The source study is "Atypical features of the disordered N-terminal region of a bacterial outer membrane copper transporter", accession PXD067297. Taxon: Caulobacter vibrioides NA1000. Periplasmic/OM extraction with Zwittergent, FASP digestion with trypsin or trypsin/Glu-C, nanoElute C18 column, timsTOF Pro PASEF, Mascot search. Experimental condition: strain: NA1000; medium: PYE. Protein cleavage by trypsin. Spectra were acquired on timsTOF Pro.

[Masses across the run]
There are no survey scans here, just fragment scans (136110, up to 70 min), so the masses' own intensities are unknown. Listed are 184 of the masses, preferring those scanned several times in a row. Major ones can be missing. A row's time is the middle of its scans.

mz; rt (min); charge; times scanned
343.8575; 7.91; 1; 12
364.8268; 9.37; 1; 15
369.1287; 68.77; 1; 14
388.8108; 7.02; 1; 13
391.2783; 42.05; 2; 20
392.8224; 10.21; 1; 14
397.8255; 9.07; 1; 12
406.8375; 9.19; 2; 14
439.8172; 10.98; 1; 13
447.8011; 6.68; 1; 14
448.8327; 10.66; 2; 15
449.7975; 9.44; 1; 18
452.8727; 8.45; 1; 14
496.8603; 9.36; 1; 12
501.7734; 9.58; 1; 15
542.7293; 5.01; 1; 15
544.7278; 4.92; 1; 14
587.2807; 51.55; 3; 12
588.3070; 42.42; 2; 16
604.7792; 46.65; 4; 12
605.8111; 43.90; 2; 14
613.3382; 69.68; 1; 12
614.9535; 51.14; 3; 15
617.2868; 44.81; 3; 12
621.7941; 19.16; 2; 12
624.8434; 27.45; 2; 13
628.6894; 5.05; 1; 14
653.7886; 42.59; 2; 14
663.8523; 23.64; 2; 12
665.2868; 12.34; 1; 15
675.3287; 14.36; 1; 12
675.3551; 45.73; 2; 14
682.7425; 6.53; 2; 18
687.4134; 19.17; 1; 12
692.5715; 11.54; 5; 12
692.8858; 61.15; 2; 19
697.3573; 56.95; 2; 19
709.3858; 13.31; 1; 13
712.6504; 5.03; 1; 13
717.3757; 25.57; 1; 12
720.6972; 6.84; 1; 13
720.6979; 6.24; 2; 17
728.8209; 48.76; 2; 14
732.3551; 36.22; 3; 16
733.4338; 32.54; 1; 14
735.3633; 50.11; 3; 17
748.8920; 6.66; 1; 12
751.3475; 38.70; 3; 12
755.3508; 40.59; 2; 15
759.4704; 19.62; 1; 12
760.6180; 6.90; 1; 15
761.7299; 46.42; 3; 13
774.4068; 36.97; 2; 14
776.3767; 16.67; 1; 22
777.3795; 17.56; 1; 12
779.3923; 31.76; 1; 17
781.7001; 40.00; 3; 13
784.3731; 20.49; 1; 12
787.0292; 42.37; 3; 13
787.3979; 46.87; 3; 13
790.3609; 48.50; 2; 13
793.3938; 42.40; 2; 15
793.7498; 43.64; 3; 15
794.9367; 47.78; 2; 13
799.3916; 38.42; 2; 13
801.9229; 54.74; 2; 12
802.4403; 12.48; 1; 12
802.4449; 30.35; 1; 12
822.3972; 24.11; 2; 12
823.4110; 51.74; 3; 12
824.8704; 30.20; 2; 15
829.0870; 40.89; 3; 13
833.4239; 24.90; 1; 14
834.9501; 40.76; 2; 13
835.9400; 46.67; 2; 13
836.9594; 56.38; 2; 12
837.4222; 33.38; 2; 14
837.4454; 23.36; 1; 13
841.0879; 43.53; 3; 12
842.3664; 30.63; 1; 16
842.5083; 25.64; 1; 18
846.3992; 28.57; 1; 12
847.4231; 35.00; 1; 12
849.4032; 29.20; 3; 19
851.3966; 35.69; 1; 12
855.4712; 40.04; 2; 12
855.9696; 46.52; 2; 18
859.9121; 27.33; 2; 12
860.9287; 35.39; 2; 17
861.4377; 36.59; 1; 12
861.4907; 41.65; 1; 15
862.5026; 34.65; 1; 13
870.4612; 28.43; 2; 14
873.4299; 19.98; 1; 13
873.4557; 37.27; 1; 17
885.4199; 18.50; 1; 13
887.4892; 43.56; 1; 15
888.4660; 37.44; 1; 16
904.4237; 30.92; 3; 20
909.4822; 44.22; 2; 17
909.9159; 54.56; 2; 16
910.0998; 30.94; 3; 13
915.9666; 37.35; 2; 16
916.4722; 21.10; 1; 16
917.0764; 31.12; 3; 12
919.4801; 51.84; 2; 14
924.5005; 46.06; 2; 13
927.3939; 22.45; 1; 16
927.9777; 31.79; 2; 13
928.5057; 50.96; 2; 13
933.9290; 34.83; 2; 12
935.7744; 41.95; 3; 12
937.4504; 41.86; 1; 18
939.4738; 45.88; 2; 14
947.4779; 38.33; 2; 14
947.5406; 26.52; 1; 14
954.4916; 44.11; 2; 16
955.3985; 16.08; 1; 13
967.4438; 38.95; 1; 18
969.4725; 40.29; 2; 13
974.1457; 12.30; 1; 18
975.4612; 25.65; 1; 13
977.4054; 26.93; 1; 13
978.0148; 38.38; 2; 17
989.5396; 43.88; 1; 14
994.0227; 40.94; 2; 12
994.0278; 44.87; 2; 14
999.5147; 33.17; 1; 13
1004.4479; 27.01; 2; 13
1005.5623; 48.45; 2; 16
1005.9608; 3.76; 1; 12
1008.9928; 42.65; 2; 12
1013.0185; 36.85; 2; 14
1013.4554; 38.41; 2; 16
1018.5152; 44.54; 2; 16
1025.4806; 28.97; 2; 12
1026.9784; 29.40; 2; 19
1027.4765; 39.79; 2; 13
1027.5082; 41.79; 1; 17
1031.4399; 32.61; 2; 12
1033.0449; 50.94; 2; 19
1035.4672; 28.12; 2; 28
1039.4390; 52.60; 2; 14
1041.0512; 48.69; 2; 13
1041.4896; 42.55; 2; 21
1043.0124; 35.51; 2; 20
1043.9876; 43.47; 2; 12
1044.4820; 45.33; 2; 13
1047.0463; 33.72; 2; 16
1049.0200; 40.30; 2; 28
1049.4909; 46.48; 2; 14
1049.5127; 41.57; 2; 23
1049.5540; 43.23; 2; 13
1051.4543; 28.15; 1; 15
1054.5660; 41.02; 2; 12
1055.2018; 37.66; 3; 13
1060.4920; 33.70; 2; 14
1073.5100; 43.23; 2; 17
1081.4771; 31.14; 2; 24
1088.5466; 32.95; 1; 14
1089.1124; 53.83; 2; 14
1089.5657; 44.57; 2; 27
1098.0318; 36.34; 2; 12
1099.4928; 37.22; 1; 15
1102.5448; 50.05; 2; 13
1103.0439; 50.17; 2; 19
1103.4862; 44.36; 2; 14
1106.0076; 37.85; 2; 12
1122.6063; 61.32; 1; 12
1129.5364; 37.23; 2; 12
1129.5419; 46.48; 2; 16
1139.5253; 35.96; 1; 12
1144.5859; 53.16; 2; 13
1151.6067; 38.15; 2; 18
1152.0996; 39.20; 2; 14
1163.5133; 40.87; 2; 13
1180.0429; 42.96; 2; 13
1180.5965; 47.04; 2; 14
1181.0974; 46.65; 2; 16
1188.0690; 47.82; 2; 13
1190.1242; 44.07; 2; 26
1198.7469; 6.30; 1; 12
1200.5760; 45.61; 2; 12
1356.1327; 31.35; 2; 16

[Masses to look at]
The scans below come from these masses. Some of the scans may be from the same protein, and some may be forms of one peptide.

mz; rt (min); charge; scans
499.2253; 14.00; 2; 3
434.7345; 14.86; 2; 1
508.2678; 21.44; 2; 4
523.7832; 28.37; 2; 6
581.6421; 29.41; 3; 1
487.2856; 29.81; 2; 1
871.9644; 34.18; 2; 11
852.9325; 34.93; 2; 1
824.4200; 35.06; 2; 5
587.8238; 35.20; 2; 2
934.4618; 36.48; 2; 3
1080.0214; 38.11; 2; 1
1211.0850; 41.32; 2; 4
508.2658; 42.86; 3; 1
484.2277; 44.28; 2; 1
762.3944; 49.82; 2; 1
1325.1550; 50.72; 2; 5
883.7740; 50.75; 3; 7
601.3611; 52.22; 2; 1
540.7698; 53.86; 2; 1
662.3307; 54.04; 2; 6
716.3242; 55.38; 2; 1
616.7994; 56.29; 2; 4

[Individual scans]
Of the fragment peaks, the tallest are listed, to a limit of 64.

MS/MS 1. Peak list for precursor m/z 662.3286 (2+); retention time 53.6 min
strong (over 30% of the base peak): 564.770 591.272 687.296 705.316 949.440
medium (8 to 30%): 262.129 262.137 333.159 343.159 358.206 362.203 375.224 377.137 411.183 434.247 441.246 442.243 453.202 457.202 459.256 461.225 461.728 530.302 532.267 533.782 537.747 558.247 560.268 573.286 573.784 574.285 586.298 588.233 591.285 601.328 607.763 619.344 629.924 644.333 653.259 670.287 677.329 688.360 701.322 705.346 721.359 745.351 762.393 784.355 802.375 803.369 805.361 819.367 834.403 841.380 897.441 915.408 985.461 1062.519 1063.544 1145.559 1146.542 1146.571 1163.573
Interpretation: FTLDNNPFLTAA, 0.99
Interpreted peaks:
705.316: b6
949.440: b8
687.296: b6-H2O
591.272: b5
1062.519: b9
784.355: b7-H2O
619.344: y6
1163.573: b10
601.328: y6-H2O
262.137: y3
459.256: PFLT internal
1146.542: b10-NH3
343.159: LDN internal
457.202: LDNN internal
362.203: b3
375.224: y4
802.375: b7
1146.571: b10-H2O isotope
1145.559: b10-H2O

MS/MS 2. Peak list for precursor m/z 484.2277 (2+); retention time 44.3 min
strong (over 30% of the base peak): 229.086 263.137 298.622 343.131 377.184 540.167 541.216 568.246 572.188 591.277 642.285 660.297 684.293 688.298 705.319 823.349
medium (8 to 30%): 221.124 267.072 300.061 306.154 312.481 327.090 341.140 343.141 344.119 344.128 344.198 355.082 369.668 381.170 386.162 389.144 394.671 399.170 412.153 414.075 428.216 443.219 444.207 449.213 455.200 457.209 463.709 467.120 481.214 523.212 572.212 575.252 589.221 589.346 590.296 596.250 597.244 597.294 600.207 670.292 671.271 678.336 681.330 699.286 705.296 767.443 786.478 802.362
Interpretation: unidentified

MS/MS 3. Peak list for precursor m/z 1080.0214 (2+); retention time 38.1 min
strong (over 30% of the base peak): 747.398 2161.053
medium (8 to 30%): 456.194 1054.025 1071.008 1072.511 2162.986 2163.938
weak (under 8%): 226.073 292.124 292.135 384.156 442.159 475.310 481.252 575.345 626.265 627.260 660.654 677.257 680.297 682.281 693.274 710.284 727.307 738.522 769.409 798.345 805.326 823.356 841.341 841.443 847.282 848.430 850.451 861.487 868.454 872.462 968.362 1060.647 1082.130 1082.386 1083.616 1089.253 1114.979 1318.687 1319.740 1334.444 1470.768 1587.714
Interpretation: YQYGNTNGSNSLLGDTSLVR, 0.80
Interpreted peaks:
747.398: y7
1071.008: precursor-H2O^2+
1318.687: y13
292.124: b2
968.362: b9-NH3
727.307: b6
626.265: b5
841.341: b7
575.345: y5
710.284: b6-NH3

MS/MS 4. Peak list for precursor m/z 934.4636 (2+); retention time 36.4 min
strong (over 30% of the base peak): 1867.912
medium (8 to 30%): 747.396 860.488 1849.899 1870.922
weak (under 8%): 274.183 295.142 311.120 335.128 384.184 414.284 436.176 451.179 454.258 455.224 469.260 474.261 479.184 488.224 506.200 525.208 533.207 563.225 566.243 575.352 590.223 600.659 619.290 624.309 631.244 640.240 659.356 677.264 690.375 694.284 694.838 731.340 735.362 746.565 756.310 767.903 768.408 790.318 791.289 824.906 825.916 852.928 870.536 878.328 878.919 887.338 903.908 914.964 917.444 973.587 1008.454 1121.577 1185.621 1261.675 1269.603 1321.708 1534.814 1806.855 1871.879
Interpretation: YGNTNGSNSLLGDTSLVR, 0.99
Interpreted peaks:
1867.912: precursor
747.396: y7
860.488: y8
973.587: y9
694.284: b7
575.352: y5
1008.454: b10
791.289: b8-NH3
1261.675: y12
274.183: y2
790.318: b8-H2O
590.223: b6-NH3
533.207: b5-NH3
436.176: b4
852.928: y17^2+
677.264: b7-NH3
690.375: y6
878.328: b9-NH3

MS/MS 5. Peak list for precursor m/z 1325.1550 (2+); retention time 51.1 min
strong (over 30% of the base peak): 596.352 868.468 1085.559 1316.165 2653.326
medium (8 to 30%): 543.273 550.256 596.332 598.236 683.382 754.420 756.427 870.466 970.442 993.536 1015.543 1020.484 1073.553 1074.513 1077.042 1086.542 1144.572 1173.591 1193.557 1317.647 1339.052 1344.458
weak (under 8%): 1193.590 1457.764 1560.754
Interpretation: FAFNPSQDLATGNLTGFNASPPVAGR, 0.90
Interpreted peaks:
596.352: y6
1085.559: y22^2+
868.468: y9
1316.165: precursor-H2O^2+
754.420: y8
1173.591: y12
1020.484: b9
683.382: y7
1015.543: y10
1077.042: y22-NH3^2+
1457.764: y15
1560.754: b15-NH3

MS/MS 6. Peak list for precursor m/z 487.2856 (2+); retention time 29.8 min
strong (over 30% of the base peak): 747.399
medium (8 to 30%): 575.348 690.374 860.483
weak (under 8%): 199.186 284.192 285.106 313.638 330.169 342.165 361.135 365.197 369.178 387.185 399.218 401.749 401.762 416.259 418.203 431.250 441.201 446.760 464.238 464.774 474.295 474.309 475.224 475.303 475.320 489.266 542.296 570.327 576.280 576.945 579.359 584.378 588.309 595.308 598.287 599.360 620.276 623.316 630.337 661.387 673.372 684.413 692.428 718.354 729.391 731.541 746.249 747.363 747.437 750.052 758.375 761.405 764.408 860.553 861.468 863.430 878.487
Against scan 4, this peptide measures about 894.36 Da lighter. Shared peaks include scan 4's y5, y6, y7 and y8.
Interpretation: LLGDTSLVR, 0.99
Interpreted peaks:
747.399: y7
860.483: y8
575.348: y5
690.374: y6
729.391: y7-H2O
399.218: b4
361.135: GDTS internal
284.192: b3
387.185: LGDT internal
365.197: y7-H2O^2+
474.309: y4

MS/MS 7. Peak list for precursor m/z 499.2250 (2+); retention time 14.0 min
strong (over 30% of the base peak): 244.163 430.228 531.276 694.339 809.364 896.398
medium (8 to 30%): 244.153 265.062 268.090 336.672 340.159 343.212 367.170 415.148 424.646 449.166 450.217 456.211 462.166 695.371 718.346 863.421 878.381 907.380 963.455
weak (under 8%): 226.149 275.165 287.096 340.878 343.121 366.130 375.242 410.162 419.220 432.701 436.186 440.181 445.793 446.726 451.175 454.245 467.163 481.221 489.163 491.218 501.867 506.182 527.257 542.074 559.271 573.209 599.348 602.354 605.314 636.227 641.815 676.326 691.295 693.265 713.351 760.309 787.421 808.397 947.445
Interpretation: TSDYTGQ(deam)PK, 0.98
Interpreted peaks:
809.364: y7
531.276: y5
694.339: y6
896.398: y8
244.163: y2
430.228: y4
878.381: y8-H2O
449.166: b4-H2O
366.130: SDY internal
676.326: y6-H2O

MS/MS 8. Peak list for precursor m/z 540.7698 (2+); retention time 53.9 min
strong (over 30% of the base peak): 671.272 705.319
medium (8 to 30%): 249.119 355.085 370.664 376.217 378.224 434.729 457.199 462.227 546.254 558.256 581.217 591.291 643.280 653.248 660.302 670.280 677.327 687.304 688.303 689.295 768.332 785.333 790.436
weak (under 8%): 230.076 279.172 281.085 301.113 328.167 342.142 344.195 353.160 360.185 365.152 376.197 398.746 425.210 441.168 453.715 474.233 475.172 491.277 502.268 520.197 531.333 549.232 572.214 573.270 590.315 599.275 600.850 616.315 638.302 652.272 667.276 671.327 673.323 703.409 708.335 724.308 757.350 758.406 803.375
Interpretation: none found

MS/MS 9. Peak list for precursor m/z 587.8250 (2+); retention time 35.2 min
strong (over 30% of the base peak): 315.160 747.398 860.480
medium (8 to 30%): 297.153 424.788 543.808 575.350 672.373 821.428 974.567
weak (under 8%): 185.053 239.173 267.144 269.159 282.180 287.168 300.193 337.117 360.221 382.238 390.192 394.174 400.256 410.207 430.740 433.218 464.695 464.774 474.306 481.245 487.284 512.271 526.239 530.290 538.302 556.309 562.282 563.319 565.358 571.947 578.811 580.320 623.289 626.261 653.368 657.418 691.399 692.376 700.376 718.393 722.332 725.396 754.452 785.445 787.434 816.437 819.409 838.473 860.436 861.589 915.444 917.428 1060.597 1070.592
Relative to scan 6, this peptide measures about 201.08 Da heavier. Recurring here: that scan's y4, y5, y7 and y8.
Interpretation: NSLLGDTSLVR, 0.99
Interpreted peaks:
747.398: y7
860.480: y8
315.160: b3
575.350: y5
672.373: y6-H2O
297.153: b3-H2O
300.193: SLV internal
185.053: b2-NH3
1060.597: y10
474.306: y4
287.168: a3
578.811: precursor-H2O^2+
430.740: y8^2+
282.180: SLV-H2O internal
487.284: y9^2+

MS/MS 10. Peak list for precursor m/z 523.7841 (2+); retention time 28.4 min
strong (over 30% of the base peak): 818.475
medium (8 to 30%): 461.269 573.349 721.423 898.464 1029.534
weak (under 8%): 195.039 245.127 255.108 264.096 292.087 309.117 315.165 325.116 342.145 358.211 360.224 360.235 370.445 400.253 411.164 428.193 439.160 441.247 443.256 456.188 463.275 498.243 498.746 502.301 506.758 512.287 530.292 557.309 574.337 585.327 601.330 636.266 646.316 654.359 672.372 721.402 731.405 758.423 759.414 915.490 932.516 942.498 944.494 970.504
Interpretation: NNPFLTAAAK, 0.99
Interpreted peaks:
818.475: y8
721.423: y7
461.269: y5
360.224: y4
601.330: PFLTAA internal
530.292: PFLTA internal
932.516: y9
456.188: b4-NH3
309.117: b3-NH3
358.211: PFL internal
915.490: y9-NH3
315.165: TAAA internal
245.127: PF internal
443.256: y5-H2O

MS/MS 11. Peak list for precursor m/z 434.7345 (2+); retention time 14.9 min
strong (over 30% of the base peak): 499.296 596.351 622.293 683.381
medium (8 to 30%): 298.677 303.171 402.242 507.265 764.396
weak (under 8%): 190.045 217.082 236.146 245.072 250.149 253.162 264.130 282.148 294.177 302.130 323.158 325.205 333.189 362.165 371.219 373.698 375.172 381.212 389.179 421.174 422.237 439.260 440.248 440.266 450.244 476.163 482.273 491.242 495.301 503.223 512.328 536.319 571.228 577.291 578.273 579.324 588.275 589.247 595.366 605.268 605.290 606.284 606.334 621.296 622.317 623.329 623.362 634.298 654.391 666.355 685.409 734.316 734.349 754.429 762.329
Compared with scan 5, this peptide measures about 1780.84 Da lighter. Shared peaks include scan 5's y6, y7 and y8.
Interpretation: NASPPVAGR, 0.99
Interpreted peaks:
596.351: y6
499.296: y5
683.381: y7
298.677: y6^2+
402.242: y4
303.171: y3
482.273: y5-NH3
579.324: y6-NH3
381.212: SPPV internal
250.149: y5^2+
666.355: y7-NH3
422.237: PPVAG internal
333.189: y7-H2O^2+
754.429: y8

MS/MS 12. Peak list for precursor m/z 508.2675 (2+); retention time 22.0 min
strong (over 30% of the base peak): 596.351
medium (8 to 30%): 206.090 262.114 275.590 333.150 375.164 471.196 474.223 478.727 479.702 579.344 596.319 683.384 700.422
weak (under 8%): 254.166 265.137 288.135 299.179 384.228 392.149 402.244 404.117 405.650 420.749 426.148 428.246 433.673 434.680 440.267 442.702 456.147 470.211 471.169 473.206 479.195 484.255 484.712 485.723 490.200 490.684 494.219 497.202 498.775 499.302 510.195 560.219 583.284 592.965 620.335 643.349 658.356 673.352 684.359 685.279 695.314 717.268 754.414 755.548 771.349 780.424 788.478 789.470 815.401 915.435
Compared with scan 11, the neutral mass is about 147.07 Da heavier. The peaks in common include that scan's y4, y5, y6, y7 and y8.
Interpretation: FNASPPVAGR, 0.99
Interpreted peaks:
596.351: y6
683.384: y7
262.114: b2
333.150: b3
499.302: y5
754.414: y8
402.244: y4

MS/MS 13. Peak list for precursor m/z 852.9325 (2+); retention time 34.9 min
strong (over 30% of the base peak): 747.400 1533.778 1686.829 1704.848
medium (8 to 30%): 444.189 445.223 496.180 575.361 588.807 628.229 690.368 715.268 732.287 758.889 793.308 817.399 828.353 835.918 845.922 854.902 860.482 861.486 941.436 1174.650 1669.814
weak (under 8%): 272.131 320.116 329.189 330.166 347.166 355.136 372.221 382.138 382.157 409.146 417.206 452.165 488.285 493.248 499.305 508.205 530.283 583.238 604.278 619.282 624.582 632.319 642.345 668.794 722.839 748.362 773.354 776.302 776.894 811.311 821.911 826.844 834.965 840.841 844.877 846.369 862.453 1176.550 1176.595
Against scan 4, the neutral mass is about 163.06 Da lighter. The peaks in common include that scan's y5, y6, y7 and y8.
Interpretation: GNTNGSNSLLGDTSLVR, 0.99
Interpreted peaks:
747.400: y7
1704.848: precursor
1533.778: y15
1174.650: y11
758.889: y15-NH3^2+
575.361: y5
861.486: y8 isotope
828.353: b9-NH3
941.436: b10-NH3
860.482: y8
444.189: b5
628.229: b7-NH3
732.287: b8
715.268: b8-NH3
690.368: y6

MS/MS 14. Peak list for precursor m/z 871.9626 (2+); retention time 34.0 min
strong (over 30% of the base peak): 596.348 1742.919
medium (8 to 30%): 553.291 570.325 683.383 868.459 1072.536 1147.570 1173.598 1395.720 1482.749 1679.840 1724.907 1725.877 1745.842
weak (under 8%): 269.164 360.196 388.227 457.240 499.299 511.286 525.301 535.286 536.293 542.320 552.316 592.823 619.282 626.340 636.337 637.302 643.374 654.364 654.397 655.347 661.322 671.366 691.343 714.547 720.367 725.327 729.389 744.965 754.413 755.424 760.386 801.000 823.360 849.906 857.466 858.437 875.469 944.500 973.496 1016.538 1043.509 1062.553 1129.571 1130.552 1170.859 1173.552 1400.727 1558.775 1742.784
Relative to scan 12, the neutral mass is about 727.39 Da heavier. The peaks in common include scan 12's y5, y6, y7 and y8.
Interpretation: LATGNLTGFNASPPVAGR, 0.99
Interpreted peaks:
1742.919: precursor
596.348: y6
683.383: y7
1173.598: y12
868.459: y9
1072.536: y11
553.291: b6-NH3
1147.570: b12
570.325: b6
1558.775: y16
875.469: b9
1400.727: y14
671.366: b7
643.374: a7
499.299: y5
457.240: b5
552.316: b6-H2O
1130.552: b12-NH3
1043.509: b11-NH3
729.389: y15^2+
1129.571: b12-H2O
858.437: b9-NH3
720.367: y15-H2O^2+
754.413: y8

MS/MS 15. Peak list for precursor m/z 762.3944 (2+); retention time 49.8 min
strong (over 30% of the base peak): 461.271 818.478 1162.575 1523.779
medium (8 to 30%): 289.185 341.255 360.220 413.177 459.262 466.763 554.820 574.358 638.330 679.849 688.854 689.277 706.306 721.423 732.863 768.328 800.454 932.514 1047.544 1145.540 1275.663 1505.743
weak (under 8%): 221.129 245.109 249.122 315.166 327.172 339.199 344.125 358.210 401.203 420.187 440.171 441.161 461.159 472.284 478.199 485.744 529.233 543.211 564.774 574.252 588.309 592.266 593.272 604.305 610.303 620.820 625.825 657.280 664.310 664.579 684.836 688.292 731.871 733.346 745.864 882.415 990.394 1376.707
Compared with scan 10, the neutral mass is about 477.22 Da heavier. The peaks in common include scan 10's y4, y5, y7, y8 and y9.
Interpretation: FTLDN(deam)NPFLTAAAK, 0.98
Interpreted peaks:
818.478: y8
1523.779: precursor
1162.575: y11
461.271: y5
689.277: b6-NH3
1047.544: y10
1275.663: y12
574.358: y6
1145.540: y11-NH3
932.514: y9
679.849: y13-H2O^2+
459.262: PFLT internal
360.220: y4
638.330: y12^2+
289.185: y3
721.423: y7
688.854: y13^2+
706.306: b6
800.454: y8-H2O
466.763: y9^2+
1376.707: y13
592.266: b5
221.129: a2
249.122: b2
358.210: PFL internal
574.252: b5-H2O
315.166: TAAA internal
688.292: b6-H2O

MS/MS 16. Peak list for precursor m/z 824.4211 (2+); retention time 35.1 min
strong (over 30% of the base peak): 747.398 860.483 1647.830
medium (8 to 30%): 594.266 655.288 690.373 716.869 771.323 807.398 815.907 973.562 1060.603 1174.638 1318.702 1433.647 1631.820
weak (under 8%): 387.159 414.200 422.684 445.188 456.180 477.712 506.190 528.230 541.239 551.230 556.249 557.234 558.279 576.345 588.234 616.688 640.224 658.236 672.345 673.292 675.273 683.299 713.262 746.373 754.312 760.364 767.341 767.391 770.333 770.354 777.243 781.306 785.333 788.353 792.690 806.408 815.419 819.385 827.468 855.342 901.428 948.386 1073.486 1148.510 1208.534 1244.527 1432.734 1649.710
Relative to scan 13, the neutral mass is about 57.02 Da lighter. The peaks in common include that scan's y6, y7, y8 and y11. Moved by the same mass: that scan's b5 to 387.159 (b4 here), b8 to 675.273 (b7 here).
Interpretation: NTNGSNSLLGDTSLVR, 0.99
Interpreted peaks:
1647.830: precursor
747.398: y7
860.483: y8
973.562: y9
815.907: precursor-NH3^2+
1174.638: y11
771.323: b8-NH3
1060.603: y10
690.373: y6
1318.702: y13
716.869: y14^2+
588.234: b6
901.428: b9
767.391: y15^2+
815.419: precursor-H2O^2+
675.273: b7
1432.734: y14
788.353: b8
1073.486: b11
387.159: b4
456.180: b5-H2O
770.333: b8-H2O
1244.527: b13-NH3
658.236: b7-NH3

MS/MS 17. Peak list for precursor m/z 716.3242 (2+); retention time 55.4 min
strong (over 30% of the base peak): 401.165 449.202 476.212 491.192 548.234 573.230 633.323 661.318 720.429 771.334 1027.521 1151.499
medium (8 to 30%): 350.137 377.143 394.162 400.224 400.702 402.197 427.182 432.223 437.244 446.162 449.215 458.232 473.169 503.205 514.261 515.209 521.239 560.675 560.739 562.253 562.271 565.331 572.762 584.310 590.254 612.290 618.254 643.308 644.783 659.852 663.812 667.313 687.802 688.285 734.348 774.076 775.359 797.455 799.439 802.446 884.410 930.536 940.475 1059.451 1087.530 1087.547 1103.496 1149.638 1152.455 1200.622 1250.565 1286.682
Interpretation: GDLDFINGGFDVY, 0.99
Interpreted peaks:
548.234: b5
401.165: b4
771.334: y7
661.318: b6
1151.499: b11
633.323: a6
1250.565: b12
377.143: GGFD internal
432.223: FING internal
884.410: y8
643.308: b6-H2O
775.359: b7

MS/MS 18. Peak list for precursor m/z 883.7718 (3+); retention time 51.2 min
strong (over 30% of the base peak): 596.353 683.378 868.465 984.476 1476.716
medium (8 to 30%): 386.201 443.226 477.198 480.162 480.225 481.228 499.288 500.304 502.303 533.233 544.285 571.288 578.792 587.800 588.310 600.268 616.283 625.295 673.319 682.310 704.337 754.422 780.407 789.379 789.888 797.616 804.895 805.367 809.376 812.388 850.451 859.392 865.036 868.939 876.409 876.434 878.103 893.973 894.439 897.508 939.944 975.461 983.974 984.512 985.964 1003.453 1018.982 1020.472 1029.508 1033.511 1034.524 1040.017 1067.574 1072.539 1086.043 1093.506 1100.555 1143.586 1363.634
Same neutral mass as scan 5, in a different charge state and at about the same time. Recurring here: that scan's b9, y6, y7, y8 and y9.
Interpretation: FAFNPSQDLATGNLTGFNASPPVAGR, 0.90
Interpreted peaks:
683.378: y7
596.353: y6
868.465: y9
1476.716: b14
754.422: y8
1020.472: b9
578.792: y12-NH3^2+
878.103: precursor-NH3^3+
850.451: y9-H2O
386.201: TGNL internal
480.225: b4
984.512: y20-H2O^2+
1003.453: b9-NH3
1363.634: b13

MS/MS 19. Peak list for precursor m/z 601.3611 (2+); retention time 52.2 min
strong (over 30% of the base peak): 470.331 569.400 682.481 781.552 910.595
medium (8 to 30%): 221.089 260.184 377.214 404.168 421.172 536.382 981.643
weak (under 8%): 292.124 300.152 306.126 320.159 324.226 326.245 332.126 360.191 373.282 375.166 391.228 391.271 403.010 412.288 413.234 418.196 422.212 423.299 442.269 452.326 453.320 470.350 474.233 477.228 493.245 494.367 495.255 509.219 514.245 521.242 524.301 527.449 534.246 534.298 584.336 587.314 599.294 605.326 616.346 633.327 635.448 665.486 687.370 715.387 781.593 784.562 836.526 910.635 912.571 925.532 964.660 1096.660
Interpretation: GYAEVLVPLLK, 0.99
Interpreted peaks:
781.552: y7
470.331: y4
682.481: y6
569.400: y5
910.595: y8
981.643: y9
421.172: b4
221.089: b2
633.327: b6
300.152: AEV internal
373.282: y3
605.326: a6
324.226: PLL internal
292.124: b3

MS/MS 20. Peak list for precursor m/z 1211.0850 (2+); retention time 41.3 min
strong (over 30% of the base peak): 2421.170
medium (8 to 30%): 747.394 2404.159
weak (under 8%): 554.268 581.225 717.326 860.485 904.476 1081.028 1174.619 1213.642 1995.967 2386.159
Interpretation: VYYQYGNTNGSNSLLGDTSLVR, 0.60
Interpreted peaks:
2421.170: precursor
747.394: y7
1995.967: y19
860.485: y8
717.326: b5
554.268: b4

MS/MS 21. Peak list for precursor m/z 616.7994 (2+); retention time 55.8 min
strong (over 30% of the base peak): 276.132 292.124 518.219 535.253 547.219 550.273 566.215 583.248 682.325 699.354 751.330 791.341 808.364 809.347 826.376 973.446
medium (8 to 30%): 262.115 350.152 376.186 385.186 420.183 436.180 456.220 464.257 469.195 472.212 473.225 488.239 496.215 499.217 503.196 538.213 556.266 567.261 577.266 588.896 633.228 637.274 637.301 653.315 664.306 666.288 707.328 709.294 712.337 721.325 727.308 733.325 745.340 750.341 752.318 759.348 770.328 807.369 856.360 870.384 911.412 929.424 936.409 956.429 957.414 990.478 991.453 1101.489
Interpretation: VSSFNFSGFQI, 0.99
Interpreted peaks:
826.376: b8
808.364: b8-H2O
535.253: b5
682.325: b6
973.446: b9
809.347: b8-NH3
664.306: b6-H2O
752.318: b7-NH3
956.429: b9-NH3
464.257: y4

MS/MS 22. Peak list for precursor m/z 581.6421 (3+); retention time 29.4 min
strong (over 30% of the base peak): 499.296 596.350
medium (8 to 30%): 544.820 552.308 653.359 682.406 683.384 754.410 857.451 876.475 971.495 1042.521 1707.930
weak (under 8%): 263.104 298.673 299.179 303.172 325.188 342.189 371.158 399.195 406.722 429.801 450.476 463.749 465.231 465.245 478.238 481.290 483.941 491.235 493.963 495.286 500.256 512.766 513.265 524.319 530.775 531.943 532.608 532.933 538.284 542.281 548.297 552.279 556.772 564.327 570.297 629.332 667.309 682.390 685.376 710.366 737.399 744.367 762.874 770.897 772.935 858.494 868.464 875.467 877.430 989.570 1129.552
Same neutral mass as scan 14, at another charge, but 5 min earlier. The peaks in common include scan 14's b9, y5, y6, y7, y8 and y9.
Interpretation: LATGNLTGFNASPPVAGR, 0.90
Interpreted peaks:
596.350: y6
499.296: y5
1042.521: b11-H2O
683.384: y7
857.451: b9-H2O
754.410: y8
971.495: b10-H2O
653.359: b7-H2O
552.308: b6-H2O
303.172: y3
1129.552: b12-H2O
770.897: y16-H2O^2+
868.464: y9
875.467: b9
737.399: y8-NH3
342.189: y7^2+
325.188: b4-H2O

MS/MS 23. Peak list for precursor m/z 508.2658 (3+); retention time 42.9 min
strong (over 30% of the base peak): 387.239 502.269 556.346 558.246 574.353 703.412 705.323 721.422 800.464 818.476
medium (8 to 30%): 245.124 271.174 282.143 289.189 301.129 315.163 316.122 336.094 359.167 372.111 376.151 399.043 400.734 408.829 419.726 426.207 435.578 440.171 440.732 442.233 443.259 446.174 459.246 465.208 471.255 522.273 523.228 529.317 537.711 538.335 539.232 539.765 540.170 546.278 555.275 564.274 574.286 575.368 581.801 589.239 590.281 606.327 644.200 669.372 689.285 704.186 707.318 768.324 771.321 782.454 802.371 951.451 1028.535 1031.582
Compared with scan 15, the neutral mass is about 1.00 Da lighter. The peaks in common include that scan's y3, y6, y7 and y8. Shifted by that mass: that scan's b6 to 705.323.
Interpretation: FTLDNNPFLTAAAK, 0.90
Interpreted peaks:
556.346: y6-H2O
703.412: y7-H2O
705.323: b6
818.476: y8
721.422: y7
574.353: y6
800.464: y8-H2O
502.269: precursor-H2O^3+
802.371: b7
289.189: y3
1028.535: y10-H2O
400.734: y8-H2O^2+
443.259: y5-H2O
459.246: y13^3+
315.163: TAAA internal
271.174: y3-H2O

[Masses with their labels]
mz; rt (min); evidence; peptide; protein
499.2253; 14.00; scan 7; TSDYTGQ(deam)PK; TonB-dependent receptor (A0A0H3CBS1)
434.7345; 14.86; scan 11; NASPPVAGR; TonB-dependent receptor (A0A0H3CBS1)
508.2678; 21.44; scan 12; FNASPPVAGR; TonB-dependent receptor (A0A0H3CBS1)
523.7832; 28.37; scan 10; NNPFLTAAAK; TonB-dependent receptor (A0A0H3CBS1)
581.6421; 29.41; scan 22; LATGNLTGFNASPPVAGR; TonB-dependent receptor (A0A0H3CBS1)
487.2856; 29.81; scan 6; LLGDTSLVR; TonB-dependent receptor (A0A0H3CBS1)
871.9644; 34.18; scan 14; LATGNLTGFNASPPVAGR; TonB-dependent receptor (A0A0H3CBS1)
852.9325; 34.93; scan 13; GNTNGSNSLLGDTSLVR; TonB-dependent receptor (A0A0H3CBS1)
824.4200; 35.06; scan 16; NTNGSNSLLGDTSLVR; TonB-dependent receptor (A0A0H3CBS1)
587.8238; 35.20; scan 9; NSLLGDTSLVR; TonB-dependent receptor (A0A0H3CBS1)
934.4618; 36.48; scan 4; YGNTNGSNSLLGDTSLVR; TonB-dependent receptor (A0A0H3CBS1)
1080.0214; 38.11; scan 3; YQYGNTNGSNSLLGDTSLVR (uncertain); TonB-dependent receptor (A0A0H3CBS1), if the peptide is right
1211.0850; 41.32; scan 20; VYYQYGNTNGSNSLLGDTSLVR (uncertain); TonB-dependent receptor (A0A0H3CBS1), if the peptide is right
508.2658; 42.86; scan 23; FTLDNNPFLTAAAK; TonB-dependent receptor (A0A0H3CBS1)
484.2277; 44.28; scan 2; unlabelled; -
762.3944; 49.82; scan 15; FTLDN(deam)NPFLTAAAK; TonB-dependent receptor (A0A0H3CBS1)
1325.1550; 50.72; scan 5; FAFNPSQDLATGNLTGFNASPPVAGR; TonB-dependent receptor (A0A0H3CBS1)
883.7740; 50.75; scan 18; FAFNPSQDLATGNLTGFNASPPVAGR; TonB-dependent receptor (A0A0H3CBS1)
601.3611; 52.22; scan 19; GYAEVLVPLLK; TonB-dependent receptor (A0A0H3CBS1)
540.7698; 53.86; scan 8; unlabelled; -
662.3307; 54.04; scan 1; FTLDNNPFLTAA; TonB-dependent receptor (A0A0H3CBS1)
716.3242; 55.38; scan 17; GDLDFINGGFDVY; TonB-dependent receptor (A0A0H3CBS1)
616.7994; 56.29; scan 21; VSSFNFSGFQI; TonB-dependent receptor (A0A0H3CBS1)

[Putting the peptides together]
- Scans 1, 4, 5, 6, 7, 9, 10, 11, 12, 13, 14, 15, 16, 17, 18, 19, 21, 22 and 23: 16 peptides of TonB-dependent receptor (CCNA_02910, A0A0H3CBS1). These scans cover residues 356-369, 423-433, 439-451, 454-471, 558-583, 589-599 and 615-623 of its 979 residues. Scans 3 and 20 may belong here too.